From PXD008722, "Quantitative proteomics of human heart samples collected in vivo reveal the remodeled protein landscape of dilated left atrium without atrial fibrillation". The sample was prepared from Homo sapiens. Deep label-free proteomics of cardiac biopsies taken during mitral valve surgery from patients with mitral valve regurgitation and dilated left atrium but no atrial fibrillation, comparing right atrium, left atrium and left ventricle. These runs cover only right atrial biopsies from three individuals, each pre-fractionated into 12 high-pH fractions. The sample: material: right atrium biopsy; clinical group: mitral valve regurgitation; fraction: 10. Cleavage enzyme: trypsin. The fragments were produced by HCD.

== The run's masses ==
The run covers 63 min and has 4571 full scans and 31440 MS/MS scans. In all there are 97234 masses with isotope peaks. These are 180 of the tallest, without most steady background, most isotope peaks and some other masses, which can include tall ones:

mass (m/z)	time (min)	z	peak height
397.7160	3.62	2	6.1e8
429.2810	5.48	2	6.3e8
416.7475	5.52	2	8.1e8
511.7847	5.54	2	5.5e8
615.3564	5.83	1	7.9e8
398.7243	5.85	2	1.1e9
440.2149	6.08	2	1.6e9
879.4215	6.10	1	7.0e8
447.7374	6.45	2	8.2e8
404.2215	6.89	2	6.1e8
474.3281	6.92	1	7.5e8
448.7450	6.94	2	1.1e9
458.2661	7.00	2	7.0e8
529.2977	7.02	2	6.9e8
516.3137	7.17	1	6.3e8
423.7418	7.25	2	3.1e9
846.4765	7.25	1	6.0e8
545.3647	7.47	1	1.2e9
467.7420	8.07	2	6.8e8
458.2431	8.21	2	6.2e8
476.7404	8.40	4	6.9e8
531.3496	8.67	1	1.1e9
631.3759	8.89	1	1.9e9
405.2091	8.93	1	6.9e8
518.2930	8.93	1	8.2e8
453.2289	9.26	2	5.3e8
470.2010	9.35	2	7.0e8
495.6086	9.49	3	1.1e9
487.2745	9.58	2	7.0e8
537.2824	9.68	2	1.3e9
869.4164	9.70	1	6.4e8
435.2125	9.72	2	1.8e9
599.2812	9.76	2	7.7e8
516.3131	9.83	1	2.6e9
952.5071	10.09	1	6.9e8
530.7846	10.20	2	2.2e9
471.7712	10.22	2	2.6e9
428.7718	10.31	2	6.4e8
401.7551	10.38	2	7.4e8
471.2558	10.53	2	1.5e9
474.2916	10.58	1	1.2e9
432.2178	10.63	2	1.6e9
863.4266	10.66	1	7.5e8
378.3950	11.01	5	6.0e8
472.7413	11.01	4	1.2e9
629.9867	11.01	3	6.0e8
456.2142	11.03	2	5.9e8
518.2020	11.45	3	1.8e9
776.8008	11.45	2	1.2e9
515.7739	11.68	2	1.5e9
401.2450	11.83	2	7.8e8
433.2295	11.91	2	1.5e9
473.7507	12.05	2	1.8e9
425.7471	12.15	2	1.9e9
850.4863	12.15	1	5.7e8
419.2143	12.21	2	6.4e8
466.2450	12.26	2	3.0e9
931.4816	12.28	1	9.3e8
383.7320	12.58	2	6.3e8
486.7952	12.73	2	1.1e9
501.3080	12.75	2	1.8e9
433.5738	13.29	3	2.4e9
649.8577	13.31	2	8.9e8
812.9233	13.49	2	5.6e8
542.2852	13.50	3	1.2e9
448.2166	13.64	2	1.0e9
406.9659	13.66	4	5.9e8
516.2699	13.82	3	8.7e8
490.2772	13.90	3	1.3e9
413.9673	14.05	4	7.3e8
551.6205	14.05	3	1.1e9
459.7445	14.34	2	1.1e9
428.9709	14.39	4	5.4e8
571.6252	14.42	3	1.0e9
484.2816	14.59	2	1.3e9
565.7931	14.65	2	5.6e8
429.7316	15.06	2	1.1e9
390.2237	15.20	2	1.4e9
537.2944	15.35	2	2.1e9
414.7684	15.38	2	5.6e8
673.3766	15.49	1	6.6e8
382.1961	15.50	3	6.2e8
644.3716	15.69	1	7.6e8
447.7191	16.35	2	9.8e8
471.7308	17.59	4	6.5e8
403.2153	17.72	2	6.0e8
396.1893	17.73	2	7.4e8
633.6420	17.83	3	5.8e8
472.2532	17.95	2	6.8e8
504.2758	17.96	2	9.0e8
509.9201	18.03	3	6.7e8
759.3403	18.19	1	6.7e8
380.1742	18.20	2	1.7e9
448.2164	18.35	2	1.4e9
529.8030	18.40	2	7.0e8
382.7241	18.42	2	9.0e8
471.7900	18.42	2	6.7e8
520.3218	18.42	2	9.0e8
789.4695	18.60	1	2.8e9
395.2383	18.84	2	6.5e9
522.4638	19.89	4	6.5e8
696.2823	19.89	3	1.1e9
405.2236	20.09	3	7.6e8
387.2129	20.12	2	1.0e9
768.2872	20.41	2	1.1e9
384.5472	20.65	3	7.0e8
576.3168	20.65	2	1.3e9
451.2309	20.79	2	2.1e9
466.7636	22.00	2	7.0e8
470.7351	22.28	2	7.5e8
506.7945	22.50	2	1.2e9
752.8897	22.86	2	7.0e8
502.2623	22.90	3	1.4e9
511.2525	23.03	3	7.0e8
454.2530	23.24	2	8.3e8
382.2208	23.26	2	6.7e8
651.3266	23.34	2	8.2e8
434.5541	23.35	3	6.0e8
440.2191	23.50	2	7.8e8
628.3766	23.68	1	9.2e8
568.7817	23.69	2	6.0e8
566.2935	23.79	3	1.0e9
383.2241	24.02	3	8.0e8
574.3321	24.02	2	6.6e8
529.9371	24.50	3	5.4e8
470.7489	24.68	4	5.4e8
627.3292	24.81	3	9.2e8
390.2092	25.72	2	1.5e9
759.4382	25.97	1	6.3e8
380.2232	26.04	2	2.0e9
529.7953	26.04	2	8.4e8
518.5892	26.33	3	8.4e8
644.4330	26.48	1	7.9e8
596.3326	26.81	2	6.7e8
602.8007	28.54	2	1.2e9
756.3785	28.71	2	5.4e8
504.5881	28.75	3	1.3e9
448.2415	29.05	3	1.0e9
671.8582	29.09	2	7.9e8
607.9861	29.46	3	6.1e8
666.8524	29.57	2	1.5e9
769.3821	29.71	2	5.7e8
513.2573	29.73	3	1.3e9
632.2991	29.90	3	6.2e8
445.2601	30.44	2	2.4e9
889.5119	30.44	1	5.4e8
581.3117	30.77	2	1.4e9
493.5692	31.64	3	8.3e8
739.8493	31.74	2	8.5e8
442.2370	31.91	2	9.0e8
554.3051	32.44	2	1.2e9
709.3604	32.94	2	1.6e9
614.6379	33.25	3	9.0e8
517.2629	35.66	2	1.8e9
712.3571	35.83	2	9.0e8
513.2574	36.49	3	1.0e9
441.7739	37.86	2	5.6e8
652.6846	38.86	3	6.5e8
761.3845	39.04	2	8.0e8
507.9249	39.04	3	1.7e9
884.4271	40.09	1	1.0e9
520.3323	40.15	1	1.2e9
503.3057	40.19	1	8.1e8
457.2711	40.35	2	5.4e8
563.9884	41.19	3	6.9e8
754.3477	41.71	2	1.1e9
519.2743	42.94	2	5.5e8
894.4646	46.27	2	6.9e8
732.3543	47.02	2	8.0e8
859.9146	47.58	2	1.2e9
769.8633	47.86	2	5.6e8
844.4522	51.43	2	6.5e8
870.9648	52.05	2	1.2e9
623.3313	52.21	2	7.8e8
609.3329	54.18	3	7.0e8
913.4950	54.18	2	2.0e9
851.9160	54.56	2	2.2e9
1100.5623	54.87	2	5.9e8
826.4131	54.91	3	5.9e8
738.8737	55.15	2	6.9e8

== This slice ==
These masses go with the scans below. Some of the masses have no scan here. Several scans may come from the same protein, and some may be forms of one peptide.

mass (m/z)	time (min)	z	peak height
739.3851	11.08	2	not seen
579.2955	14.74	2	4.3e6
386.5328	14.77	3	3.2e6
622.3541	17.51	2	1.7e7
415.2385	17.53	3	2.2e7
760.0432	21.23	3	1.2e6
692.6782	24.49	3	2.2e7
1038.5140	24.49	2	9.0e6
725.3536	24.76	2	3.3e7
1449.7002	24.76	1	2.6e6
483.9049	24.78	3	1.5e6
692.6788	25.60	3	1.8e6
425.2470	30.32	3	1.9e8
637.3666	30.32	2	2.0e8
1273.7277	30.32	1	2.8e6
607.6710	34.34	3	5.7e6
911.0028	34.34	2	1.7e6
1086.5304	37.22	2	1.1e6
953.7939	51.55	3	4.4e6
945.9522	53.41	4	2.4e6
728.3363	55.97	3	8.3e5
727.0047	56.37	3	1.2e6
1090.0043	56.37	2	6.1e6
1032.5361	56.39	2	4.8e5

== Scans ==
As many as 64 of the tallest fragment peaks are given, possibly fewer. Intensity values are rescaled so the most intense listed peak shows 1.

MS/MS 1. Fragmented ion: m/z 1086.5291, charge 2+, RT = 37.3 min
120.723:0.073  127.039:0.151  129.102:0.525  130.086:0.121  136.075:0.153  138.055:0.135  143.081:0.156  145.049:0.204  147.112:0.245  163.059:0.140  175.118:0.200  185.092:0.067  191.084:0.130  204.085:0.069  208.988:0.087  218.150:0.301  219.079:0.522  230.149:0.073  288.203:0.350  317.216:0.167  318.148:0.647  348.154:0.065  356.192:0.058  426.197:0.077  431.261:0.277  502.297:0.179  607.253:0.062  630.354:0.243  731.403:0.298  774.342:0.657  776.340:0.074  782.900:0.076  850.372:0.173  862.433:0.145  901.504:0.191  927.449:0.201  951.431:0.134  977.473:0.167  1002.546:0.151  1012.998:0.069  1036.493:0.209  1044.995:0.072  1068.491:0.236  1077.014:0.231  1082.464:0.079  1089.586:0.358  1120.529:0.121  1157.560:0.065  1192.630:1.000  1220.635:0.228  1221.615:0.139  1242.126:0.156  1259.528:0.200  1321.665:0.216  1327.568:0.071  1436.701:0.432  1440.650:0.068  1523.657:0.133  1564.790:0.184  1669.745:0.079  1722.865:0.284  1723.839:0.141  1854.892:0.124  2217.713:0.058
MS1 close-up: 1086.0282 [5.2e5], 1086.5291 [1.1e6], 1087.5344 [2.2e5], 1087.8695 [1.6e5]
Top candidate: SMVMGTKDTMSTGLTGAANVAK via the M+1 peak (near certain)
Marked peaks:
120.723:0.073 [n/a]  127.039:0.151 [n/a]  129.102:0.525 [y1-H2O]  130.086:0.121 [y1-NH3]  136.075:0.153 [n/a]  138.055:0.135 [n/a]  143.081:0.156 [int. AA]  145.049:0.204 [n/a]  147.112:0.245 [y1]  163.059:0.140 [n/a]  175.118:0.200 [n/a]  185.092:0.067 [n/a]  191.084:0.130 [a2]  204.085:0.069 [n/a]  208.988:0.087 [n/a]  218.150:0.301 [y2]  219.079:0.522 [b2]  230.149:0.073 [int. TK]  288.203:0.350 [n/a]  317.216:0.167 [y3]  318.148:0.647 [b3]  348.154:0.065 [n/a]  356.192:0.058 [int. AANV]  426.197:0.077 [n/a]  431.261:0.277 [y4]  502.297:0.179 [y5]  607.253:0.062 [b6]  630.354:0.243 [y7]  731.403:0.298 [y8]  774.342:0.657 [n/a]  776.340:0.074 [n/a]  782.900:0.076 [y16 2+]  850.372:0.173 [b8]  862.433:0.145 [n/a]  901.504:0.191 [y10]  927.449:0.201 [y19 2+]  951.431:0.134 [b9]  977.473:0.167 [n/a]  1002.546:0.151 [y11]  1012.998:0.069 [n/a]  1036.493:0.209 [n/a]  1044.995:0.072 [n/a]  1068.491:0.236 [n/a]  1077.014:0.231 [precursor-H2O 2+]  1082.464:0.079 [b10]  1089.586:0.358 [y12]  1120.529:0.121 [n/a]  1157.560:0.065 [n/a]  1192.630:1.000 [n/a]  1220.635:0.228 [y13]  1221.615:0.139 [n/a]  1242.126:0.156 [n/a]  1259.528:0.200 [n/a]  1321.665:0.216 [y14]  1327.568:0.071 [b13]  1436.701:0.432 [y15]  1440.650:0.068 [b14]  1523.657:0.133 [n/a]  1564.790:0.184 [y16]  1669.745:0.079 [b17]  1722.865:0.284 [y18]  1723.839:0.141 [n/a]  1854.892:0.124 [n/a]  2217.713:0.058 [n/a]

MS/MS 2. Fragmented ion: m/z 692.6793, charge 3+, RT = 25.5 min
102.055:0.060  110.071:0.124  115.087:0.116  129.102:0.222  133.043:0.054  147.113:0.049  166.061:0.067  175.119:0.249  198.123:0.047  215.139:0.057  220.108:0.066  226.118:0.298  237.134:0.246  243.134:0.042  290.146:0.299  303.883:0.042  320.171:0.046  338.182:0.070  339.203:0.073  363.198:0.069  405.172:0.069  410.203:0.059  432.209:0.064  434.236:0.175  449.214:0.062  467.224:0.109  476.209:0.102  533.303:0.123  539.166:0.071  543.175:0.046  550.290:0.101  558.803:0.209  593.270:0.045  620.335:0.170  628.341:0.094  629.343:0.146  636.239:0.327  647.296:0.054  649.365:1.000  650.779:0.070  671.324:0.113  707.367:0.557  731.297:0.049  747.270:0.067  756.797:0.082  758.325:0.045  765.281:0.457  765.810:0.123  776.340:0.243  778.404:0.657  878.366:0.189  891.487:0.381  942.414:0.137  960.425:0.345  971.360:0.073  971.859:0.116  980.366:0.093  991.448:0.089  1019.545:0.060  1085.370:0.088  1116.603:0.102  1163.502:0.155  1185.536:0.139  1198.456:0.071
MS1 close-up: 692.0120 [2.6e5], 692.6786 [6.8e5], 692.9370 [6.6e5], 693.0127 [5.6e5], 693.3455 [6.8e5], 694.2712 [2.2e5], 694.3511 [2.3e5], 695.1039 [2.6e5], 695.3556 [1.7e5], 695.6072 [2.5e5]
Top candidate: KTSN[Deamidated]SQEPSPQLASSVASTR (very likely); or KTSNSQ[Deamidated]EPSPQLASSVASTR (long shot)
The doubt is over which residue is modified.
Marked peaks, assuming the first:
102.055:0.060 [immonium E]  110.071:0.124 [n/a]  115.087:0.116 [n/a]  129.102:0.222 [n/a]  133.043:0.054 [n/a]  147.113:0.049 [n/a]  166.061:0.067 [n/a]  175.119:0.249 [y1]  198.123:0.047 [n/a]  215.139:0.057 [n/a]  220.108:0.066 [n/a]  226.118:0.298 [n/a]  237.134:0.246 [n/a]  243.134:0.042 [n/a]  290.146:0.299 [n/a]  303.883:0.042 [n/a]  320.171:0.046 [n/a]  338.182:0.070 [n/a]  339.203:0.073 [int. PQL]  363.198:0.069 [y3]  405.172:0.069 [n/a]  410.203:0.059 [int. PSPQ]  432.209:0.064 [b4]  434.236:0.175 [y4]  449.214:0.062 [n/a]  467.224:0.109 [n/a]  476.209:0.102 [n/a]  533.303:0.123 [y5]  539.166:0.071 [n/a]  543.175:0.046 [n/a]  550.290:0.101 [y11-NH3 2+]  558.803:0.209 [y11 2+]  593.270:0.045 [b11 2+]  620.335:0.170 [y6]  628.341:0.094 [n/a]  629.343:0.146 [n/a]  636.239:0.327 [n/a]  647.296:0.054 [b6]  649.365:1.000 [n/a]  650.779:0.070 [n/a]  671.324:0.113 [n/a]  707.367:0.557 [y7]  731.297:0.049 [n/a]  747.270:0.067 [n/a]  756.797:0.082 [n/a]  758.325:0.045 [b7-H2O]  765.281:0.457 [n/a]  765.810:0.123 [n/a]  776.340:0.243 [b7]  778.404:0.657 [y8]  878.366:0.189 [n/a]  891.487:0.381 [y9]  942.414:0.137 [b9-H2O]  960.425:0.345 [b9]  971.360:0.073 [n/a]  971.859:0.116 [n/a]  980.366:0.093 [n/a]  991.448:0.089 [n/a]  1019.545:0.060 [y10]  1085.370:0.088 [n/a]  1116.603:0.102 [y11]  1163.502:0.155 [n/a]  1185.536:0.139 [b11]  1198.456:0.071 [n/a]

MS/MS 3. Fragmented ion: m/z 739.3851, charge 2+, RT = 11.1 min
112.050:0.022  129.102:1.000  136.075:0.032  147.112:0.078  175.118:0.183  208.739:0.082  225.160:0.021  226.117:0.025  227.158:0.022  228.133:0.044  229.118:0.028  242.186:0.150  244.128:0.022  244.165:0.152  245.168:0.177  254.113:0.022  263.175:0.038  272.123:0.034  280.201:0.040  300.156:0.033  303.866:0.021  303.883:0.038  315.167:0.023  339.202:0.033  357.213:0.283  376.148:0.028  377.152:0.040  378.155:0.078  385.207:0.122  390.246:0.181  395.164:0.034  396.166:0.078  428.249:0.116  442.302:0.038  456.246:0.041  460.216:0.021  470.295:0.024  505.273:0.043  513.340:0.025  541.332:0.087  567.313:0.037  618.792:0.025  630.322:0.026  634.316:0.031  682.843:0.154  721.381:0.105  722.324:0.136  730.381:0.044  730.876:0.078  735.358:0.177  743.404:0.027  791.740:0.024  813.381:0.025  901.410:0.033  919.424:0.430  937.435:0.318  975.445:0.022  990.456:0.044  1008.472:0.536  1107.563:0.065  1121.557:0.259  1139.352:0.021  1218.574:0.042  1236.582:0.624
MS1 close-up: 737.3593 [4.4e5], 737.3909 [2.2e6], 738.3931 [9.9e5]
Top candidate: IKDIAW[Oxidation]TEDSKR (very likely)
Marked peaks:
112.050:0.022 [n/a]  129.102:1.000 [n/a]  136.075:0.032 [n/a]  147.112:0.078 [n/a]  175.118:0.183 [y1]  208.739:0.082 [n/a]  225.160:0.021 [b2-NH3]  226.117:0.025 [n/a]  227.158:0.022 [n/a]  228.133:0.044 [n/a]  229.118:0.028 [int. DI]  242.186:0.150 [b2]  244.128:0.022 [int. KD]  244.165:0.152 [n/a]  245.168:0.177 [n/a]  254.113:0.022 [n/a]  263.175:0.038 [n/a]  272.123:0.034 [n/a]  280.201:0.040 [n/a]  300.156:0.033 [int. DIA]  303.866:0.021 [n/a]  303.883:0.038 [n/a]  315.167:0.023 [n/a]  339.202:0.033 [b3-H2O]  357.213:0.283 [b3]  376.148:0.028 [n/a]  377.152:0.040 [n/a]  378.155:0.078 [n/a]  385.207:0.122 [n/a]  390.246:0.181 [y3]  395.164:0.034 [n/a]  396.166:0.078 [n/a]  428.249:0.116 [int. KDIA]  442.302:0.038 [a4]  456.246:0.041 [n/a]  460.216:0.021 [y7-H2O 2+]  470.295:0.024 [b4]  505.273:0.043 [y4]  513.340:0.025 [a5]  541.332:0.087 [b5]  567.313:0.037 [n/a]  618.792:0.025 [y10 2+]  630.322:0.026 [n/a]  634.316:0.031 [y5]  682.843:0.154 [y11 2+]  721.381:0.105 [n/a]  722.324:0.136 [n/a]  730.381:0.044 [precursor-H2O 2+]  730.876:0.078 [precursor-NH3 2+]  735.358:0.177 [y6]  743.404:0.027 [b6]  791.740:0.024 [n/a]  813.381:0.025 [n/a]  901.410:0.033 [n/a]  919.424:0.430 [y7-H2O]  937.435:0.318 [y7]  975.445:0.022 [n/a]  990.456:0.044 [y8-H2O]  1008.472:0.536 [y8]  1107.563:0.065 [n/a]  1121.557:0.259 [y9]  1139.352:0.021 [n/a]  1218.574:0.042 [y10-H2O]  1236.582:0.624 [y10]

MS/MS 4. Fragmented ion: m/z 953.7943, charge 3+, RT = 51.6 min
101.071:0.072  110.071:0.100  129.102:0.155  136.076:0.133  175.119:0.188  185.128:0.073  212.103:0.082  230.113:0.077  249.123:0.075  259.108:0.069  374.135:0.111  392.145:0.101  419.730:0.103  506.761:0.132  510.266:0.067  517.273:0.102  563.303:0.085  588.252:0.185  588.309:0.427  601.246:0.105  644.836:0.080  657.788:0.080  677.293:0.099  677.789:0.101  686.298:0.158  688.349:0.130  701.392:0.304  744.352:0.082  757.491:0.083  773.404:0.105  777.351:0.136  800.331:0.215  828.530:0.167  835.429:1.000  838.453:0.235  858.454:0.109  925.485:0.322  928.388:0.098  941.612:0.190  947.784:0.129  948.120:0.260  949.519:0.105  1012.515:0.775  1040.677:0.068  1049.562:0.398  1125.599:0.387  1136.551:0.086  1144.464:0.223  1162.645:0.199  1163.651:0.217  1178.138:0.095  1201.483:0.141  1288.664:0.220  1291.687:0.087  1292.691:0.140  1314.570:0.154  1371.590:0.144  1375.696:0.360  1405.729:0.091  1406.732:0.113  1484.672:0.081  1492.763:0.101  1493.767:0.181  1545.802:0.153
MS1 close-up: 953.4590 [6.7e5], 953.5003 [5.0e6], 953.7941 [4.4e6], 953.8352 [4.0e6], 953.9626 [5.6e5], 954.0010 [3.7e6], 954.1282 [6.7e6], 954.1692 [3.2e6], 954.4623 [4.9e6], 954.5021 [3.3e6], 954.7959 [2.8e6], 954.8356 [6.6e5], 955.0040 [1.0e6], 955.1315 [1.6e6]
Top candidate: NW[Oxidation]RDPDQTDGLGLSYLSSHIANVER (likely)
Marked peaks:
101.071:0.072 [immonium Q]  110.071:0.100 [immonium H]  129.102:0.155 [n/a]  136.076:0.133 [immonium Y]  175.119:0.188 [y1]  185.128:0.073 [int. IA]  212.103:0.082 [int. QT-H2O]  230.113:0.077 [int. QT]  249.123:0.075 [n/a]  259.108:0.069 [n/a]  374.135:0.111 [n/a]  392.145:0.101 [n/a]  419.730:0.103 [y7 2+]  506.761:0.132 [y9 2+]  510.266:0.067 [n/a]  517.273:0.102 [y4]  563.303:0.085 [y10 2+]  588.252:0.185 [b4]  588.309:0.427 [y5]  601.246:0.105 [b10 2+]  644.836:0.080 [y11 2+]  657.788:0.080 [b11 2+]  677.293:0.099 [b12-H2O 2+]  677.789:0.101 [b12-NH3 2+]  686.298:0.158 [b12 2+]  688.349:0.130 [y12 2+]  701.392:0.304 [y6]  744.352:0.082 [n/a]  757.491:0.083 [n/a]  773.404:0.105 [y14 2+]  777.351:0.136 [b14-H2O 2+]  800.331:0.215 [b6]  828.530:0.167 [n/a]  835.429:1.000 [n/a]  838.453:0.235 [y7]  858.454:0.109 [y16 2+]  925.485:0.322 [y8]  928.388:0.098 [b7]  941.612:0.190 [n/a]  947.784:0.129 [precursor-H2O 3+]  948.120:0.260 [precursor-NH3 3+]  949.519:0.105 [n/a]  1012.515:0.775 [y9]  1040.677:0.068 [n/a]  1049.562:0.398 [n/a]  1125.599:0.387 [y10]  1136.551:0.086 [n/a]  1144.464:0.223 [b9]  1162.645:0.199 [n/a]  1163.651:0.217 [n/a]  1178.138:0.095 [n/a]  1201.483:0.141 [b10]  1288.664:0.220 [y11]  1291.687:0.087 [n/a]  1292.691:0.140 [n/a]  1314.570:0.154 [b11]  1371.590:0.144 [b12]  1375.696:0.360 [y12]  1405.729:0.091 [n/a]  1406.732:0.113 [n/a]  1484.672:0.081 [b13]  1492.763:0.101 [n/a]  1493.767:0.181 [n/a]  1545.802:0.153 [y14]

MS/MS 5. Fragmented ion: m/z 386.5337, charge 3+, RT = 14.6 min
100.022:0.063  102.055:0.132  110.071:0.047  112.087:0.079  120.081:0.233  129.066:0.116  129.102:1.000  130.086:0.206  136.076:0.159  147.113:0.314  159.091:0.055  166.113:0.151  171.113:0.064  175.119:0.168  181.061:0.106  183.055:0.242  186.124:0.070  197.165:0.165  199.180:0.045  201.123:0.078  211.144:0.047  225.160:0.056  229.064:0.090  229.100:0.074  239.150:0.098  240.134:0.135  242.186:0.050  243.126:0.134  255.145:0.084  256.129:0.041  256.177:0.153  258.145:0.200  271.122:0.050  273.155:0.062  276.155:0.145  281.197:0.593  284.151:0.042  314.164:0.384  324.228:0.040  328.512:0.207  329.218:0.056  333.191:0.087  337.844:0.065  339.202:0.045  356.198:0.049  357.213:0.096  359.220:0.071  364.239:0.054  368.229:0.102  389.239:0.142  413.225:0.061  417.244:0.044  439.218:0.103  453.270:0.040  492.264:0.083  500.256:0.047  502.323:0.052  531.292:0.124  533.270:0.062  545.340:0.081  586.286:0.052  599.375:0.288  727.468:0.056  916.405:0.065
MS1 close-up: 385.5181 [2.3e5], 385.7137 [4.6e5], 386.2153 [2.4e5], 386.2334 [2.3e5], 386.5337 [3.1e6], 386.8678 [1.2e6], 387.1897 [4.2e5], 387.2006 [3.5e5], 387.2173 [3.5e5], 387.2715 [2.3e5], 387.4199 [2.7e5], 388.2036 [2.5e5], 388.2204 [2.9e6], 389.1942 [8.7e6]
Top candidate: IKSQDFYEK (near certain)
Marked peaks:
100.022:0.063 [n/a]  102.055:0.132 [immonium E]  110.071:0.047 [n/a]  112.087:0.079 [n/a]  120.081:0.233 [immonium F]  129.066:0.116 [n/a]  129.102:1.000 [y1-H2O]  130.086:0.206 [y1-NH3]  136.076:0.159 [immonium Y]  147.113:0.314 [y1]  159.091:0.055 [n/a]  166.113:0.151 [n/a]  171.113:0.064 [n/a]  175.119:0.168 [n/a]  181.061:0.106 [n/a]  183.055:0.242 [n/a]  186.124:0.070 [n/a]  197.165:0.165 [n/a]  199.180:0.045 [n/a]  201.123:0.078 [n/a]  211.144:0.047 [n/a]  225.160:0.056 [b2-NH3]  229.064:0.090 [n/a]  229.100:0.074 [n/a]  239.150:0.098 [n/a]  240.134:0.135 [n/a]  242.186:0.050 [b2]  243.126:0.134 [n/a]  255.145:0.084 [n/a]  256.129:0.041 [n/a]  256.177:0.153 [n/a]  258.145:0.200 [y2-H2O]  271.122:0.050 [n/a]  273.155:0.062 [n/a]  276.155:0.145 [y2]  281.197:0.593 [n/a]  284.151:0.042 [n/a]  314.164:0.384 [n/a]  324.228:0.040 [n/a]  328.512:0.207 [n/a]  329.218:0.056 [b3]  333.191:0.087 [n/a]  337.844:0.065 [n/a]  339.202:0.045 [n/a]  356.198:0.049 [n/a]  357.213:0.096 [n/a]  359.220:0.071 [n/a]  364.239:0.054 [n/a]  368.229:0.102 [n/a]  389.239:0.142 [n/a]  413.225:0.061 [n/a]  417.244:0.044 [n/a]  439.218:0.103 [y3]  453.270:0.040 [n/a]  492.264:0.083 [n/a]  500.256:0.047 [n/a]  502.323:0.052 [n/a]  531.292:0.124 [n/a]  533.270:0.062 [n/a]  545.340:0.081 [n/a]  586.286:0.052 [y4]  599.375:0.288 [n/a]  727.468:0.056 [n/a]  916.405:0.065 [y7]

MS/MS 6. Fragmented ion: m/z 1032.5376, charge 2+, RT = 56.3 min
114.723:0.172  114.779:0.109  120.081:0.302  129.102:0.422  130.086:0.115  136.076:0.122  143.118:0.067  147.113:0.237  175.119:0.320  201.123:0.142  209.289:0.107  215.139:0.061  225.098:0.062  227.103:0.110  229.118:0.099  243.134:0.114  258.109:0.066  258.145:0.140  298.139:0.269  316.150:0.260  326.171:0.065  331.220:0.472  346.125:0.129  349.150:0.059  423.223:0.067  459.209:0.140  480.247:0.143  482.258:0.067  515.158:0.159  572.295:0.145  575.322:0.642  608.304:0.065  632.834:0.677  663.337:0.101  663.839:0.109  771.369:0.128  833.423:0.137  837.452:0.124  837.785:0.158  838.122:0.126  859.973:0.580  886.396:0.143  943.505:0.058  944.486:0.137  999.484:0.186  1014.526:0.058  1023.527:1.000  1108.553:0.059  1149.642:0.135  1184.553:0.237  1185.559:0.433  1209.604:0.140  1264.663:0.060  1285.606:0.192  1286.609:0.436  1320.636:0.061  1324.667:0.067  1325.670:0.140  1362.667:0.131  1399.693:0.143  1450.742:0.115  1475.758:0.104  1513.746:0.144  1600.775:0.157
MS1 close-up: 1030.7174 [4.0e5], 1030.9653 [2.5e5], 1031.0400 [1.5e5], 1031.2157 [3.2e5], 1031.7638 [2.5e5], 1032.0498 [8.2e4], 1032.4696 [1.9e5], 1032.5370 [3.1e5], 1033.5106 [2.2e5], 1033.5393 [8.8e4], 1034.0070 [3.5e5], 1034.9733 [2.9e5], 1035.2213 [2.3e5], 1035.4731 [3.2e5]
Top candidate: ETDLLLDDSLVSIFGN[Deamidated]RR (likely)
Marked peaks:
114.723:0.172 [n/a]  114.779:0.109 [n/a]  120.081:0.302 [immonium F]  129.102:0.422 [n/a]  130.086:0.115 [n/a]  136.076:0.122 [n/a]  143.118:0.067 [n/a]  147.113:0.237 [n/a]  175.119:0.320 [y1]  201.123:0.142 [int. SL]  209.289:0.107 [n/a]  215.139:0.061 [n/a]  225.098:0.062 [n/a]  227.103:0.110 [n/a]  229.118:0.099 [int. DL]  243.134:0.114 [n/a]  258.109:0.066 [n/a]  258.145:0.140 [n/a]  298.139:0.269 [int. DSL-H2O]  316.150:0.260 [int. DSL]  326.171:0.065 [n/a]  331.220:0.472 [y2]  346.125:0.129 [b3]  349.150:0.059 [n/a]  423.223:0.067 [n/a]  459.209:0.140 [b4]  480.247:0.143 [n/a]  482.258:0.067 [n/a]  515.158:0.159 [n/a]  572.295:0.145 [b5]  575.322:0.642 [y10 2+]  608.304:0.065 [n/a]  632.834:0.677 [y11 2+]  663.337:0.101 [n/a]  663.839:0.109 [n/a]  771.369:0.128 [n/a]  833.423:0.137 [y7-NH3]  837.452:0.124 [n/a]  837.785:0.158 [n/a]  838.122:0.126 [n/a]  859.973:0.580 [y15 2+]  886.396:0.143 [n/a]  943.505:0.058 [n/a]  944.486:0.137 [n/a]  999.484:0.186 [n/a]  1014.526:0.058 [n/a]  1023.527:1.000 [precursor-H2O 2+]  1108.553:0.059 [n/a]  1149.642:0.135 [y10]  1184.553:0.237 [n/a]  1185.559:0.433 [n/a]  1209.604:0.140 [n/a]  1264.663:0.060 [y11]  1285.606:0.192 [n/a]  1286.609:0.436 [n/a]  1320.636:0.061 [n/a]  1324.667:0.067 [n/a]  1325.670:0.140 [n/a]  1362.667:0.131 [y12-NH3]  1399.693:0.143 [n/a]  1450.742:0.115 [n/a]  1475.758:0.104 [y13-NH3]  1513.746:0.144 [n/a]  1600.775:0.157 [n/a]

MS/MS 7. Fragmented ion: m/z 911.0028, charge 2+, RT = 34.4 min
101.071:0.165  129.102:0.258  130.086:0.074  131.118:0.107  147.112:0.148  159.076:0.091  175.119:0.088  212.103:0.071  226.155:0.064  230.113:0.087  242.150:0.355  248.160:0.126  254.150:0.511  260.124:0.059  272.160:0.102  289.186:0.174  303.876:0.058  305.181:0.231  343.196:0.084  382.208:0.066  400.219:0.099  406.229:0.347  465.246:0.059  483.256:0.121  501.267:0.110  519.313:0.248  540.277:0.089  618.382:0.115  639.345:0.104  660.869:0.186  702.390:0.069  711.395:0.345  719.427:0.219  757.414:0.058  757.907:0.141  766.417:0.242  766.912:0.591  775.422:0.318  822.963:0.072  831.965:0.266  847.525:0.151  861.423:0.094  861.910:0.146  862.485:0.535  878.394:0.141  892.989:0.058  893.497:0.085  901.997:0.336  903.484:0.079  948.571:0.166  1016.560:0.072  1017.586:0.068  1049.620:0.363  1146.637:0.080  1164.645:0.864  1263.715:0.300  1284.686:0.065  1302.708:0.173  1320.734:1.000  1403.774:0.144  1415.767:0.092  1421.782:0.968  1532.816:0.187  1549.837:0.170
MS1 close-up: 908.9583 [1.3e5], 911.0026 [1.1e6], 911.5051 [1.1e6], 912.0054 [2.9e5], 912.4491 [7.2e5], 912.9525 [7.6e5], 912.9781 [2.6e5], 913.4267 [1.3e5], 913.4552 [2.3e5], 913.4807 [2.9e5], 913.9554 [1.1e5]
Top candidate: GTIQTGVDTTKTVLTGTK (near certain)
Marked peaks:
101.071:0.165 [immonium Q]  129.102:0.258 [y1-H2O]  130.086:0.074 [y1-NH3]  131.118:0.107 [n/a]  147.112:0.148 [y1]  159.076:0.091 [b2]  175.119:0.088 [n/a]  212.103:0.071 [int. QT-H2O]  226.155:0.064 [n/a]  230.113:0.087 [int. QT]  242.150:0.355 [int. IQ]  248.160:0.126 [y2]  254.150:0.511 [b3-H2O]  260.124:0.059 [int. TGT]  272.160:0.102 [b3]  289.186:0.174 [n/a]  303.876:0.058 [n/a]  305.181:0.231 [y3]  343.196:0.084 [int. TIQ]  382.208:0.066 [b4-H2O]  400.219:0.099 [b4]  406.229:0.347 [y4]  465.246:0.059 [n/a]  483.256:0.121 [b5-H2O]  501.267:0.110 [b5]  519.313:0.248 [y5]  540.277:0.089 [b6-H2O]  618.382:0.115 [y6]  639.345:0.104 [b7-H2O]  660.869:0.186 [y13 2+]  702.390:0.069 [n/a]  711.395:0.345 [y14 2+]  719.427:0.219 [y7]  757.414:0.058 [n/a]  757.907:0.141 [n/a]  766.417:0.242 [y15-H2O 2+]  766.912:0.591 [y15-NH3 2+]  775.422:0.318 [y15 2+]  822.963:0.072 [y16-H2O 2+]  831.965:0.266 [y16 2+]  847.525:0.151 [y8]  861.423:0.094 [n/a]  861.910:0.146 [n/a]  862.485:0.535 [n/a]  878.394:0.141 [n/a]  892.989:0.058 [n/a]  893.497:0.085 [n/a]  901.997:0.336 [precursor-H2O 2+]  903.484:0.079 [n/a]  948.571:0.166 [y9]  1016.560:0.072 [n/a]  1017.586:0.068 [n/a]  1049.620:0.363 [y10]  1146.637:0.080 [y11-H2O]  1164.645:0.864 [y11]  1263.715:0.300 [y12]  1284.686:0.065 [b13-H2O]  1302.708:0.173 [n/a]  1320.734:1.000 [y13]  1403.774:0.144 [y14-H2O]  1415.767:0.092 [b14]  1421.782:0.968 [y14]  1532.816:0.187 [y15-NH3]  1549.837:0.170 [y15]

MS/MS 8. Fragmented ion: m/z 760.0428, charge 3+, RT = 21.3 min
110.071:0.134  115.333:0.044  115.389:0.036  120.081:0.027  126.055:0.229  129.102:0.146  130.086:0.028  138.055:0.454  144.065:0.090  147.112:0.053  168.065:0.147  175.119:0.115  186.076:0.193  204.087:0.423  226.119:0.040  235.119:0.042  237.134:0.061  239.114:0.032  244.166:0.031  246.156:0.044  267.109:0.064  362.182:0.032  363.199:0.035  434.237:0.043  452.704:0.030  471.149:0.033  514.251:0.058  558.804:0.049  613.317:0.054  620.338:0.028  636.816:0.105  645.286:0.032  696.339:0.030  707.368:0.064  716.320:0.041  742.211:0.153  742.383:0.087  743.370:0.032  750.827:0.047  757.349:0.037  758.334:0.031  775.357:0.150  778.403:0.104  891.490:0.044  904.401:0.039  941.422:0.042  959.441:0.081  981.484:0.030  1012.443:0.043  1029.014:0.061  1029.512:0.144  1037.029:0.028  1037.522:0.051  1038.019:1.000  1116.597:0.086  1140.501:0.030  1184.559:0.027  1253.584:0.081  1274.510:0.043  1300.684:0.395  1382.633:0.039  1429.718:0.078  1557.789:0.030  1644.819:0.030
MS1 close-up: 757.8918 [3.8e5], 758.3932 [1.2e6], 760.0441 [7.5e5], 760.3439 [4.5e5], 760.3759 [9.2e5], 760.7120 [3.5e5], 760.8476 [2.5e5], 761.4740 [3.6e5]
Top candidate: KTSNSQEPSPQLASSVASTR plus O-linked sugar of composition HexNAc1 (+203.079 Da), site not determined (very likely)
Marked peaks:
110.071:0.134 [n/a]  115.333:0.044 [n/a]  115.389:0.036 [n/a]  120.081:0.027 [n/a]  126.055:0.229 [n/a]  129.102:0.146 [n/a]  130.086:0.028 [n/a]  138.055:0.454 [ox HexNAc fragment]  144.065:0.090 [ox HexNAc fragment]  147.112:0.053 [n/a]  168.065:0.147 [ox HexNAc-2H2O]  175.119:0.115 [y1]  186.076:0.193 [ox HexNAc-H2O]  204.087:0.423 [ox HexNAc]  226.119:0.040 [int. PQ]  235.119:0.042 [n/a]  237.134:0.061 [n/a]  239.114:0.032 [n/a]  244.166:0.031 [n/a]  246.156:0.044 [n/a]  267.109:0.064 [n/a]  362.182:0.032 [n/a]  363.199:0.035 [y3]  434.237:0.043 [y4]  452.704:0.030 [n/a]  471.149:0.033 [n/a]  514.251:0.058 [n/a]  558.804:0.049 [y11 2+]  613.317:0.054 [n/a]  620.338:0.028 [y6]  636.816:0.105 [n/a]  645.286:0.032 [n/a]  696.339:0.030 [n/a]  707.368:0.064 [y7]  716.320:0.041 [n/a]  742.211:0.153 [n/a]  742.383:0.087 [n/a]  743.370:0.032 [n/a]  750.827:0.047 [n/a]  757.349:0.037 [b7-H2O]  758.334:0.031 [b7-NH3]  775.357:0.150 [b7]  778.403:0.104 [y8]  891.490:0.044 [y9]  904.401:0.039 [n/a]  941.422:0.042 [b9-H2O]  959.441:0.081 [b9]  981.484:0.030 [n/a]  1012.443:0.043 [n/a]  1029.014:0.061 [n/a]  1029.512:0.144 [n/a]  1037.029:0.028 [n/a]  1037.522:0.051 [n/a]  1038.019:1.000 [Y0 2+]  1116.597:0.086 [y11]  1140.501:0.030 [n/a]  1184.559:0.027 [b11]  1253.584:0.081 [n/a]  1274.510:0.043 [n/a]  1300.684:0.395 [y13]  1382.633:0.039 [n/a]  1429.718:0.078 [y14]  1557.789:0.030 [y15]  1644.819:0.030 [y16]

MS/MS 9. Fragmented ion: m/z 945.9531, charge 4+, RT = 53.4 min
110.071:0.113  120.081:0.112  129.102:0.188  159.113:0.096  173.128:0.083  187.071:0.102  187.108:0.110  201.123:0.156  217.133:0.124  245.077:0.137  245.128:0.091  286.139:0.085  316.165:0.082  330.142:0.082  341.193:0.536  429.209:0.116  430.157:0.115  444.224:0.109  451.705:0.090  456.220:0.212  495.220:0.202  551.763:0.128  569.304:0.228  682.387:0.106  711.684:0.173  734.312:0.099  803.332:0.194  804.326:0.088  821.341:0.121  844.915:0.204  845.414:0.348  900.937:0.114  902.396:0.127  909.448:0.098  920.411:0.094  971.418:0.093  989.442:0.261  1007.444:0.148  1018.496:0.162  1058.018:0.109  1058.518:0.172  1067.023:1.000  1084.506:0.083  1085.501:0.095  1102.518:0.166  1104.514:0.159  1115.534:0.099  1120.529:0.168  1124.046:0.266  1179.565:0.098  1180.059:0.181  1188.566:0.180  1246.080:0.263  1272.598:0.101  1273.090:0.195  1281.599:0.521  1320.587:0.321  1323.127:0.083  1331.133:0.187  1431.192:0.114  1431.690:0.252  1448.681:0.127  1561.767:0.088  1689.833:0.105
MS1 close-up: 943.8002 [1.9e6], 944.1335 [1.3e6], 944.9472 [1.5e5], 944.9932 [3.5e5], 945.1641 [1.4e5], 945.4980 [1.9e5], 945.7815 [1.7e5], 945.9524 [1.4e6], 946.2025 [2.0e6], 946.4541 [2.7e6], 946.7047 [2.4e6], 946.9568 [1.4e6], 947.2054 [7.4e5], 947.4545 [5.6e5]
Top candidate: VSNGAGTM[Oxidation]SVSLVADENPFAQGALKSEDC[Carbamidomethyl]FILDHGK (near certain)
Marked peaks:
110.071:0.113 [immonium H]  120.081:0.112 [immonium F]  129.102:0.188 [y1-H2O]  159.113:0.096 [a2]  173.128:0.083 [int. SL-CO]  187.071:0.102 [int. AD]  187.108:0.110 [b2]  201.123:0.156 [int. SL]  217.133:0.124 [int. PF-CO]  245.077:0.137 [int. DE]  245.128:0.091 [int. PF]  286.139:0.085 [int. VAD]  316.165:0.082 [int. PFA]  330.142:0.082 [int. SNGA]  341.193:0.536 [y3]  429.209:0.116 [b5]  430.157:0.115 [int. ADEN]  444.224:0.109 [int. PFAQ]  451.705:0.090 [n/a]  456.220:0.212 [y4]  495.220:0.202 [n/a]  551.763:0.128 [n/a]  569.304:0.228 [y5]  682.387:0.106 [y6]  711.684:0.173 [y19 3+]  734.312:0.099 [b8]  803.332:0.194 [b9-H2O]  804.326:0.088 [b9-NH3]  821.341:0.121 [b9]  844.915:0.204 [n/a]  845.414:0.348 [y15 2+]  900.937:0.114 [y16-NH3 2+]  902.396:0.127 [b10-H2O]  909.448:0.098 [y16 2+]  920.411:0.094 [b10]  971.418:0.093 [n/a]  989.442:0.261 [b11-H2O]  1007.444:0.148 [b11]  1018.496:0.162 [y18 2+]  1058.018:0.109 [y19-H2O 2+]  1058.518:0.172 [y19-NH3 2+]  1067.023:1.000 [y19 2+]  1084.506:0.083 [n/a]  1085.501:0.095 [n/a]  1102.518:0.166 [b12-H2O]  1104.514:0.159 [y9]  1115.534:0.099 [y20-NH3 2+]  1120.529:0.168 [b12]  1124.046:0.266 [y20 2+]  1179.565:0.098 [y21-H2O 2+]  1180.059:0.181 [y21-NH3 2+]  1188.566:0.180 [y21 2+]  1246.080:0.263 [y22 2+]  1272.598:0.101 [y23-H2O 2+]  1273.090:0.195 [y23-NH3 2+]  1281.599:0.521 [y23 2+]  1320.587:0.321 [y11]  1323.127:0.083 [n/a]  1331.133:0.187 [y24 2+]  1431.192:0.114 [y26 2+]  1431.690:0.252 [y26 2+ 13C]  1448.681:0.127 [y12]  1561.767:0.088 [y13]  1689.833:0.105 [y15]

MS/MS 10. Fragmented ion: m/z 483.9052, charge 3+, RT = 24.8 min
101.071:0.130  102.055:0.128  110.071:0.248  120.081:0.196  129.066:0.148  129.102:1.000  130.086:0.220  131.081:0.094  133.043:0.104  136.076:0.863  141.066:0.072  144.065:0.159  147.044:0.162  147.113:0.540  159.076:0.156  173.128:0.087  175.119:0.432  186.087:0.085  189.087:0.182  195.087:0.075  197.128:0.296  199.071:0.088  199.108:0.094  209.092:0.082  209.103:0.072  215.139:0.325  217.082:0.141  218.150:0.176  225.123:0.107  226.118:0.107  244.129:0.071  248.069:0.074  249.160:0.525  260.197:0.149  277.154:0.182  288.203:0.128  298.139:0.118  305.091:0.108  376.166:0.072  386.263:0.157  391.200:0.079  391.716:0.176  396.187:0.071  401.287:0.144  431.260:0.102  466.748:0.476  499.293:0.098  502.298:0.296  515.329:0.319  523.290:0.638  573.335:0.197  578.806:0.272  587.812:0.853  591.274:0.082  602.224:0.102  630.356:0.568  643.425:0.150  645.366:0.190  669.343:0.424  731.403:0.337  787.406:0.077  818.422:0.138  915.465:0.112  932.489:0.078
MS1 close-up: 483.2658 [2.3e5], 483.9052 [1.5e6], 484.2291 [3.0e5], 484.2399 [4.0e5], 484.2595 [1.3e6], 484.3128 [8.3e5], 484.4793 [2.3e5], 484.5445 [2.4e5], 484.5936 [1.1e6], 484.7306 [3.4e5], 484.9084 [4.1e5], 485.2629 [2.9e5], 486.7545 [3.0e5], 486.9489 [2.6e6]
Top candidate: DTVC[Carbamidomethyl]SGVTGAANVAK (near certain)
Marked peaks:
101.071:0.130 [n/a]  102.055:0.128 [n/a]  110.071:0.248 [n/a]  120.081:0.196 [n/a]  129.066:0.148 [n/a]  129.102:1.000 [y1-H2O]  130.086:0.220 [y1-NH3]  131.081:0.094 [n/a]  133.043:0.104 [immonium C(cam)]  136.076:0.863 [n/a]  141.066:0.072 [n/a]  144.065:0.159 [n/a]  147.044:0.162 [n/a]  147.113:0.540 [y1]  159.076:0.156 [n/a]  173.128:0.087 [n/a]  175.119:0.432 [n/a]  186.087:0.085 [n/a]  189.087:0.182 [a2]  195.087:0.075 [n/a]  197.128:0.296 [n/a]  199.071:0.088 [b2-H2O]  199.108:0.094 [n/a]  209.092:0.082 [n/a]  209.103:0.072 [n/a]  215.139:0.325 [n/a]  217.082:0.141 [b2]  218.150:0.176 [y2]  225.123:0.107 [n/a]  226.118:0.107 [int. SGV-H2O]  244.129:0.071 [int. SGV]  248.069:0.074 [n/a]  249.160:0.525 [n/a]  260.197:0.149 [n/a]  277.154:0.182 [n/a]  288.203:0.128 [n/a]  298.139:0.118 [b3-H2O]  305.091:0.108 [int. C[Carbamidomethyl]SG]  376.166:0.072 [n/a]  386.263:0.157 [n/a]  391.200:0.079 [n/a]  391.716:0.176 [n/a]  396.187:0.071 [n/a]  401.287:0.144 [n/a]  431.260:0.102 [y4]  466.748:0.476 [n/a]  499.293:0.098 [n/a]  502.298:0.296 [y5]  515.329:0.319 [n/a]  523.290:0.638 [n/a]  573.335:0.197 [y6]  578.806:0.272 [n/a]  587.812:0.853 [n/a]  591.274:0.082 [n/a]  602.224:0.102 [b6-H2O]  630.356:0.568 [y7]  643.425:0.150 [n/a]  645.366:0.190 [n/a]  669.343:0.424 [n/a]  731.403:0.337 [y8]  787.406:0.077 [n/a]  818.422:0.138 [n/a]  915.465:0.112 [n/a]  932.489:0.078 [n/a]

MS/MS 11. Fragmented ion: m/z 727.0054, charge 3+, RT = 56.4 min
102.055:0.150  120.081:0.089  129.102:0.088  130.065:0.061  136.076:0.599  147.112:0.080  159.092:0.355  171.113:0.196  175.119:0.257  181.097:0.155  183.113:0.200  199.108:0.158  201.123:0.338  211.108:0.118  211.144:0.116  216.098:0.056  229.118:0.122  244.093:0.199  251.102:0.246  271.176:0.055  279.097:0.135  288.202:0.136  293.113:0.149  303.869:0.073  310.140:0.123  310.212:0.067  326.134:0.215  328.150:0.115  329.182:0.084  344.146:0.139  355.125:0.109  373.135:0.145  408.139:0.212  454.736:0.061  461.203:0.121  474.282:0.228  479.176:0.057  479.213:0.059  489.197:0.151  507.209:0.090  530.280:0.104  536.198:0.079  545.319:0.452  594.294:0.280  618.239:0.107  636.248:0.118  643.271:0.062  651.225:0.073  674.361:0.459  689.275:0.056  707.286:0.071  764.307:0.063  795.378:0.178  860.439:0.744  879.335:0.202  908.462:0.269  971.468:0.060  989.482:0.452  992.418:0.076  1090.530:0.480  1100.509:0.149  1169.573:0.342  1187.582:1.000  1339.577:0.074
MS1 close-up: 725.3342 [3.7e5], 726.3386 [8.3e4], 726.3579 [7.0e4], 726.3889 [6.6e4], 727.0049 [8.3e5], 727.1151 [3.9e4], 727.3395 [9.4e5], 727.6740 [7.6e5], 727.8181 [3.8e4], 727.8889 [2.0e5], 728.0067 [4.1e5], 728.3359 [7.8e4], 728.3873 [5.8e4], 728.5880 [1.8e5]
Top candidate: EVDYEAGDIPTEWEAWIR (near certain)
Marked peaks:
102.055:0.150 [a1]  120.081:0.089 [n/a]  129.102:0.088 [n/a]  130.065:0.061 [n/a]  136.076:0.599 [immonium Y]  147.112:0.080 [n/a]  159.092:0.355 [immonium W]  171.113:0.196 [int. PT-CO]  175.119:0.257 [y1]  181.097:0.155 [int. PT-H2O]  183.113:0.200 [n/a]  199.108:0.158 [int. PT]  201.123:0.338 [a2]  211.108:0.118 [b2-H2O]  211.144:0.116 [int. IP]  216.098:0.056 [n/a]  229.118:0.122 [b2]  244.093:0.199 [int. AGD]  251.102:0.246 [int. DY-CO]  271.176:0.055 [y2-NH3]  279.097:0.135 [int. DY]  288.202:0.136 [y2]  293.113:0.149 [int. YE]  303.869:0.073 [n/a]  310.140:0.123 [int. PTE-H2O]  310.212:0.067 [n/a]  326.134:0.215 [b3-H2O]  328.150:0.115 [int. PTE]  329.182:0.084 [n/a]  344.146:0.139 [b3]  355.125:0.109 [n/a]  373.135:0.145 [int. EAGD]  408.139:0.212 [int. DYE]  454.736:0.061 [n/a]  461.203:0.121 [n/a]  474.282:0.228 [y3]  479.176:0.057 [int. DYEA]  479.213:0.059 [a4]  489.197:0.151 [b4-H2O]  507.209:0.090 [b4]  530.280:0.104 [n/a]  536.198:0.079 [n/a]  545.319:0.452 [y4]  594.294:0.280 [y9 2+]  618.239:0.107 [b5-H2O]  636.248:0.118 [b5]  643.271:0.062 [int. PTEWE]  651.225:0.073 [n/a]  674.361:0.459 [y5]  689.275:0.056 [b6-H2O]  707.286:0.071 [b6]  764.307:0.063 [b7]  795.378:0.178 [n/a]  860.439:0.744 [y6]  879.335:0.202 [b8]  908.462:0.269 [n/a]  971.468:0.060 [y7-H2O]  989.482:0.452 [y7]  992.418:0.076 [b9]  1090.530:0.480 [y8]  1100.509:0.149 [n/a]  1169.573:0.342 [y9-H2O]  1187.582:1.000 [y9]  1339.577:0.074 [n/a]

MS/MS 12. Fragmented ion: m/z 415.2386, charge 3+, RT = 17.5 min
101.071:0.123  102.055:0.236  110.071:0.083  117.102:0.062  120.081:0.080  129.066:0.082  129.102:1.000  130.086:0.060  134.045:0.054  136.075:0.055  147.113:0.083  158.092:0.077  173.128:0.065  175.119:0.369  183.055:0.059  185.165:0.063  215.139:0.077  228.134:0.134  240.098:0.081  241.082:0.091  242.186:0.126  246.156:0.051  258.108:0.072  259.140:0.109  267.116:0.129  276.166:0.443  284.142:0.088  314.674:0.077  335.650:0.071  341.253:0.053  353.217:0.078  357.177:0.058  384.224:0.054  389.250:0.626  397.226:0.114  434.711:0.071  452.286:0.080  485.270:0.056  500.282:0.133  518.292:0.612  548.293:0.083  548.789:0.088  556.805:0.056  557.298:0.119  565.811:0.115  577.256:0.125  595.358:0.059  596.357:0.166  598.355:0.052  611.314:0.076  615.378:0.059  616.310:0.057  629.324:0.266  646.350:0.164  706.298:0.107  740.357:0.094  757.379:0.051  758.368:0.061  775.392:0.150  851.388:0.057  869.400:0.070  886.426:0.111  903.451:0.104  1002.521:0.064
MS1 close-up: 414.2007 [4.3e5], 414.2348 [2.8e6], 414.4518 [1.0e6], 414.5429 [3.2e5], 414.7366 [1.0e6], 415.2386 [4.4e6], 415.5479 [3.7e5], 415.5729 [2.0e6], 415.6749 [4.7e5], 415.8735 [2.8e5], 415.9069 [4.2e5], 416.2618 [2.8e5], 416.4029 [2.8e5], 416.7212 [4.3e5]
Top candidate: LKVQEQELTR (near certain)
Marked peaks:
101.071:0.123 [immonium Q]  102.055:0.236 [immonium E]  110.071:0.083 [n/a]  117.102:0.062 [n/a]  120.081:0.080 [n/a]  129.066:0.082 [n/a]  129.102:1.000 [n/a]  130.086:0.060 [n/a]  134.045:0.054 [n/a]  136.075:0.055 [n/a]  147.113:0.083 [n/a]  158.092:0.077 [y1-NH3]  173.128:0.065 [n/a]  175.119:0.369 [y1]  183.055:0.059 [n/a]  185.165:0.063 [n/a]  215.139:0.077 [int. LT]  228.134:0.134 [int. VQ]  240.098:0.081 [int. QE-H2O]  241.082:0.091 [n/a]  242.186:0.126 [b2]  246.156:0.051 [n/a]  258.108:0.072 [int. QE]  259.140:0.109 [y2-NH3]  267.116:0.129 [n/a]  276.166:0.443 [y2]  284.142:0.088 [n/a]  314.674:0.077 [y5-H2O 2+]  335.650:0.071 [n/a]  341.253:0.053 [b3]  353.217:0.078 [n/a]  357.177:0.058 [int. VQE]  384.224:0.054 [n/a]  389.250:0.626 [y3]  397.226:0.114 [n/a]  434.711:0.071 [n/a]  452.286:0.080 [b4-NH3]  485.270:0.056 [int. KVQE]  500.282:0.133 [y4-H2O]  518.292:0.612 [y4]  548.293:0.083 [n/a]  548.789:0.088 [n/a]  556.805:0.056 [y9-H2O 2+]  557.298:0.119 [y9-NH3 2+]  565.811:0.115 [y9 2+]  577.256:0.125 [n/a]  595.358:0.059 [n/a]  596.357:0.166 [n/a]  598.355:0.052 [b5]  611.314:0.076 [n/a]  615.378:0.059 [n/a]  616.310:0.057 [n/a]  629.324:0.266 [y5-NH3]  646.350:0.164 [y5]  706.298:0.107 [n/a]  740.357:0.094 [n/a]  757.379:0.051 [y6-H2O]  758.368:0.061 [y6-NH3]  775.392:0.150 [y6]  851.388:0.057 [n/a]  869.400:0.070 [n/a]  886.426:0.111 [y7-NH3]  903.451:0.104 [y7]  1002.521:0.064 [y8]

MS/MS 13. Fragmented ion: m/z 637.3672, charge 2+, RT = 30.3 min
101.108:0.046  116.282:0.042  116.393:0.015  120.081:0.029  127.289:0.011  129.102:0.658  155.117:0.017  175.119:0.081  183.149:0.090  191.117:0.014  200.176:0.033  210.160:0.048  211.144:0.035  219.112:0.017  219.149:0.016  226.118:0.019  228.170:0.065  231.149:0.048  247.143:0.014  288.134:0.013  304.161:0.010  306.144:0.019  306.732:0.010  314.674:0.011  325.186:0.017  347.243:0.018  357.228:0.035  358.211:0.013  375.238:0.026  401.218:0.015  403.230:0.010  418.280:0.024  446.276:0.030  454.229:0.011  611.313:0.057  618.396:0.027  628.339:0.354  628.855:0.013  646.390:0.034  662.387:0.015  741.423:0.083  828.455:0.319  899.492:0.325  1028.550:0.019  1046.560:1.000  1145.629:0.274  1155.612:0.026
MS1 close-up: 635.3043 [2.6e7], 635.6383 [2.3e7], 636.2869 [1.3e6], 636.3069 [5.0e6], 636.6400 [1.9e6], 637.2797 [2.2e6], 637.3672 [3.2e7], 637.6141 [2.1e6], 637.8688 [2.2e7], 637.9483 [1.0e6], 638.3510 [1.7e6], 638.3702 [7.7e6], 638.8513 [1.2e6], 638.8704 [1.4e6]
Top candidate: KVFASLPQVER (near certain)
Marked peaks:
101.108:0.046 [a1]  116.282:0.042 [n/a]  116.393:0.015 [n/a]  120.081:0.029 [immonium F]  127.289:0.011 [n/a]  129.102:0.658 [n/a]  155.117:0.017 [n/a]  175.119:0.081 [y1]  183.149:0.090 [n/a]  191.117:0.014 [int. FA-CO]  200.176:0.033 [a2]  210.160:0.048 [b2-H2O]  211.144:0.035 [b2-NH3]  219.112:0.017 [int. FA]  219.149:0.016 [int. VF-CO]  226.118:0.019 [int. PQ]  228.170:0.065 [b2]  231.149:0.048 [n/a]  247.143:0.014 [int. VF]  288.134:0.013 [int. FAS-H2O]  304.161:0.010 [y2]  306.144:0.019 [int. FAS]  306.732:0.010 [n/a]  314.674:0.011 [y5 2+]  325.186:0.017 [int. PQV]  347.243:0.018 [a3]  357.228:0.035 [b3-H2O]  358.211:0.013 [b3-NH3]  375.238:0.026 [b3]  401.218:0.015 [n/a]  403.230:0.010 [y3]  418.280:0.024 [a4]  446.276:0.030 [b4]  454.229:0.011 [int. PQVE]  611.313:0.057 [y5-NH3]  618.396:0.027 [a6]  628.339:0.354 [y5]  628.855:0.013 [precursor-NH3 2+]  646.390:0.034 [b6]  662.387:0.015 [n/a]  741.423:0.083 [y6]  828.455:0.319 [y7]  899.492:0.325 [y8]  1028.550:0.019 [y9-H2O]  1046.560:1.000 [y9]  1145.629:0.274 [y10]  1155.612:0.026 [n/a]

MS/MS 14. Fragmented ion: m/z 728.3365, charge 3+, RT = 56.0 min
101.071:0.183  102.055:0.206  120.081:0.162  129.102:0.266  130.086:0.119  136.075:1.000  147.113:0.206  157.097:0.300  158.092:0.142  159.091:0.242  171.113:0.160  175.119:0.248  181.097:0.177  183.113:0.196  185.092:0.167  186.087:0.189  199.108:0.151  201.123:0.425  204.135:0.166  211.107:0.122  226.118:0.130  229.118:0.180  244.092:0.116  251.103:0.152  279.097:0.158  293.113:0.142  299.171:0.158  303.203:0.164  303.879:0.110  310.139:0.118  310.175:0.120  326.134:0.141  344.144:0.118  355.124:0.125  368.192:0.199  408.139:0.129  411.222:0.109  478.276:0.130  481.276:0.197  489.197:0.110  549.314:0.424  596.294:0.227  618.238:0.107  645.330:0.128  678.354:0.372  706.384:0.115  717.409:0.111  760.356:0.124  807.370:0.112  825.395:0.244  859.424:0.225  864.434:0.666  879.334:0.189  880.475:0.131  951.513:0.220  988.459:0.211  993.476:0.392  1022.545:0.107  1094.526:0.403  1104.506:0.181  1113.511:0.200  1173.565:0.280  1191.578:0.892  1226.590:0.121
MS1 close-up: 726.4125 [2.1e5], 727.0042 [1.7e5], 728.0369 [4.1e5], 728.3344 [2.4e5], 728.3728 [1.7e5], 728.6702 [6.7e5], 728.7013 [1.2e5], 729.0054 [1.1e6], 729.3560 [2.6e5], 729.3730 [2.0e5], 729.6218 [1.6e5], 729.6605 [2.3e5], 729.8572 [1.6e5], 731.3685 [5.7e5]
Relative to scan 11, this peptide measures about 3.99 Da heavier. Shared peaks include that scan's b2, b3, b8 and y1. Moved by the same mass: scan 11's y3 to 478.276, y4 to 549.314, y5 to 678.354, y6 to 864.434, y7 to 993.476.
Top candidate: EVDYEAGDIPTEWEAW[Trp->Kynurenin]IR (very likely)
Marked peaks:
101.071:0.183 [n/a]  102.055:0.206 [a1]  120.081:0.162 [n/a]  129.102:0.266 [n/a]  130.086:0.119 [n/a]  136.075:1.000 [immonium Y]  147.113:0.206 [n/a]  157.097:0.300 [n/a]  158.092:0.142 [y1-NH3]  159.091:0.242 [immonium W]  171.113:0.160 [int. PT-CO]  175.119:0.248 [y1]  181.097:0.177 [int. PT-H2O]  183.113:0.196 [n/a]  185.092:0.167 [n/a]  186.087:0.189 [n/a]  199.108:0.151 [int. PT]  201.123:0.425 [a2]  204.135:0.166 [n/a]  211.107:0.122 [b2-H2O]  226.118:0.130 [n/a]  229.118:0.180 [b2]  244.092:0.116 [int. AGD]  251.103:0.152 [int. DY-CO]  279.097:0.158 [int. DY]  293.113:0.142 [int. YE]  299.171:0.158 [n/a]  303.203:0.164 [n/a]  303.879:0.110 [n/a]  310.139:0.118 [n/a]  310.175:0.120 [n/a]  326.134:0.141 [b3-H2O]  344.144:0.118 [b3]  355.124:0.125 [n/a]  368.192:0.199 [n/a]  408.139:0.129 [int. DYE]  411.222:0.109 [n/a]  478.276:0.130 [y3]  481.276:0.197 [n/a]  489.197:0.110 [b4-H2O]  549.314:0.424 [y4]  596.294:0.227 [y9 2+]  618.238:0.107 [b5-H2O]  645.330:0.128 [n/a]  678.354:0.372 [y5]  706.384:0.115 [n/a]  717.409:0.111 [n/a]  760.356:0.124 [n/a]  807.370:0.112 [n/a]  825.395:0.244 [n/a]  859.424:0.225 [n/a]  864.434:0.666 [y6]  879.334:0.189 [b8]  880.475:0.131 [n/a]  951.513:0.220 [n/a]  988.459:0.211 [n/a]  993.476:0.392 [y7]  1022.545:0.107 [n/a]  1094.526:0.403 [y8]  1104.506:0.181 [n/a]  1113.511:0.200 [n/a]  1173.565:0.280 [y9-H2O]  1191.578:0.892 [y9]  1226.590:0.121 [n/a]

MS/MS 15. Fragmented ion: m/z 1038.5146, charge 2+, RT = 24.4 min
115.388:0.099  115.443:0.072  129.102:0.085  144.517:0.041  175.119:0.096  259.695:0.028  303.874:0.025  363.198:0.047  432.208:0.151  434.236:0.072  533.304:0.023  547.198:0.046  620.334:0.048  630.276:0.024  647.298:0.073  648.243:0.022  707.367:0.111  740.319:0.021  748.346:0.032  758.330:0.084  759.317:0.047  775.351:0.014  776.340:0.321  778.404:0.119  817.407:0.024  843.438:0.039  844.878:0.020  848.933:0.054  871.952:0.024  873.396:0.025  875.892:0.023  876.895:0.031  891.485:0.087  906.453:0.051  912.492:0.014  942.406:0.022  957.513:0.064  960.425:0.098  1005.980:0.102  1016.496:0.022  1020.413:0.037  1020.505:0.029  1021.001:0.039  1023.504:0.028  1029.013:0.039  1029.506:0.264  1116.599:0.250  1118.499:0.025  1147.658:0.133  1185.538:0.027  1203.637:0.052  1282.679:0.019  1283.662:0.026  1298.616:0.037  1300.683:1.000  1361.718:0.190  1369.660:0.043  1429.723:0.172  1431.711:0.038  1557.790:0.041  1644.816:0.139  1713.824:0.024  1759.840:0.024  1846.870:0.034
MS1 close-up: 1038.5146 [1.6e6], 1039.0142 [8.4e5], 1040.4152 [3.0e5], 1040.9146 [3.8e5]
Same neutral mass as scan 2, in a different charge state. The peaks in common include that scan's y3, y4, y5, y6, y7, y8, y9 and y11.
Top candidate: KTSN[Deamidated]SQEPSPQLASSVASTR (near certain)
Marked peaks:
115.388:0.099 [n/a]  115.443:0.072 [n/a]  129.102:0.085 [n/a]  144.517:0.041 [n/a]  175.119:0.096 [y1]  259.695:0.028 [n/a]  303.874:0.025 [n/a]  363.198:0.047 [y3]  432.208:0.151 [b4]  434.236:0.072 [y4]  533.304:0.023 [y5]  547.198:0.046 [n/a]  620.334:0.048 [y6]  630.276:0.024 [b6-NH3]  647.298:0.073 [b6]  648.243:0.022 [n/a]  707.367:0.111 [y7]  740.319:0.021 [n/a]  748.346:0.032 [a7]  758.330:0.084 [b7-H2O]  759.317:0.047 [b7-NH3]  775.351:0.014 [n/a]  776.340:0.321 [b7]  778.404:0.119 [y8]  817.407:0.024 [n/a]  843.438:0.039 [n/a]  844.878:0.020 [n/a]  848.933:0.054 [n/a]  871.952:0.024 [n/a]  873.396:0.025 [b8]  875.892:0.023 [n/a]  876.895:0.031 [n/a]  891.485:0.087 [y9]  906.453:0.051 [n/a]  912.492:0.014 [n/a]  942.406:0.022 [b9-H2O]  957.513:0.064 [n/a]  960.425:0.098 [b9]  1005.980:0.102 [n/a]  1016.496:0.022 [n/a]  1020.413:0.037 [n/a]  1020.505:0.029 [n/a]  1021.001:0.039 [n/a]  1023.504:0.028 [n/a]  1029.013:0.039 [n/a]  1029.506:0.264 [precursor-H2O 2+]  1116.599:0.250 [y11]  1118.499:0.025 [n/a]  1147.658:0.133 [n/a]  1185.538:0.027 [b11]  1203.637:0.052 [y12]  1282.679:0.019 [y13-H2O]  1283.662:0.026 [y13-NH3]  1298.616:0.037 [b12]  1300.683:1.000 [y13]  1361.718:0.190 [n/a]  1369.660:0.043 [b13]  1429.723:0.172 [y14]  1431.711:0.038 [n/a]  1557.790:0.041 [y15]  1644.816:0.139 [y16]  1713.824:0.024 [b17]  1759.840:0.024 [y17]  1846.870:0.034 [y18]

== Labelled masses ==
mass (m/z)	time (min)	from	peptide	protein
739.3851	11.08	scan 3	IKDIAW[Oxidation]TEDSKR	WDR1
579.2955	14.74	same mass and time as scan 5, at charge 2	IKSQDFYEK	NDUFAF2
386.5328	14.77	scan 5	IKSQDFYEK	NDUFAF2
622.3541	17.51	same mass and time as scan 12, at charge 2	LKVQEQELTR	DSP
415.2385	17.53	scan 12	LKVQEQELTR	DSP
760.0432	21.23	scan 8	KTSNSQEPSPQLASSVASTR + O-linked sugar of composition HexNAc1 (+203.079 Da) (site open)	PDLIM5
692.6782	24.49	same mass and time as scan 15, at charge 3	KTSN[Deamidated]SQEPSPQLASSVASTR	PDLIM5
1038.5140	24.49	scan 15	KTSN[Deamidated]SQEPSPQLASSVASTR	PDLIM5
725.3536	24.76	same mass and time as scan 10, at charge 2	DTVC[Carbamidomethyl]SGVTGAANVAK	PLIN4
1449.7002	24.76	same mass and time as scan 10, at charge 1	DTVC[Carbamidomethyl]SGVTGAANVAK	PLIN4
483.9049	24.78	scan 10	DTVC[Carbamidomethyl]SGVTGAANVAK	PLIN4
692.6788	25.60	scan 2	KTSN[Deamidated]SQEPSPQLASSVASTR (site uncertain)	PDLIM5
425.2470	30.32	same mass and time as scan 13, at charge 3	KVFASLPQVER	WDR1
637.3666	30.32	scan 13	KVFASLPQVER	WDR1
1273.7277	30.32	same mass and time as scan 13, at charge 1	KVFASLPQVER	WDR1
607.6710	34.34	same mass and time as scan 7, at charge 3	GTIQTGVDTTKTVLTGTK	PLIN4
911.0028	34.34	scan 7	GTIQTGVDTTKTVLTGTK	PLIN4
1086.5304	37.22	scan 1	SMVMGTKDTMSTGLTGAANVAK via the M+1 peak	PLIN4
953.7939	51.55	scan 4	NW[Oxidation]RDPDQTDGLGLSYLSSHIANVER (uncertain)	GSN, if the peptide is right
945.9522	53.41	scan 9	VSNGAGTM[Oxidation]SVSLVADENPFAQGALKSEDC[Carbamidomethyl]FILDHGK	GSN
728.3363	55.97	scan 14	EVDYEAGDIPTEWEAW[Trp->Kynurenin]IR	NDUFAF2
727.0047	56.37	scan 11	EVDYEAGDIPTEWEAWIR	NDUFAF2
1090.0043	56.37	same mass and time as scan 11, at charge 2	EVDYEAGDIPTEWEAWIR	NDUFAF2
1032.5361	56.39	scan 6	ETDLLLDDSLVSIFGN[Deamidated]RR (uncertain)	PRDX5, if the peptide is right

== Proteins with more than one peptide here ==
- Scans 1, 7 and 10: 3 peptides of Perilipin-4 (PLIN4, Q96Q06). These scans cover residues 350-367, 394-415 and 467-481 of its 1371 residues.
- Scans 3 and 13: 2 peptides of WD repeat-containing protein 1 (WDR1, O75083). These scans cover residues 7-17 and 105-116 of its 606 residues.
- Scans 5, 11 and 14: 2 peptides of NADH dehydrogenase [ubiquinone] 1 alpha subcomplex assembly factor 2 (NDUFAF2, Q8N183). These scans cover residues 59-76 and 100-108 of its 169 residues.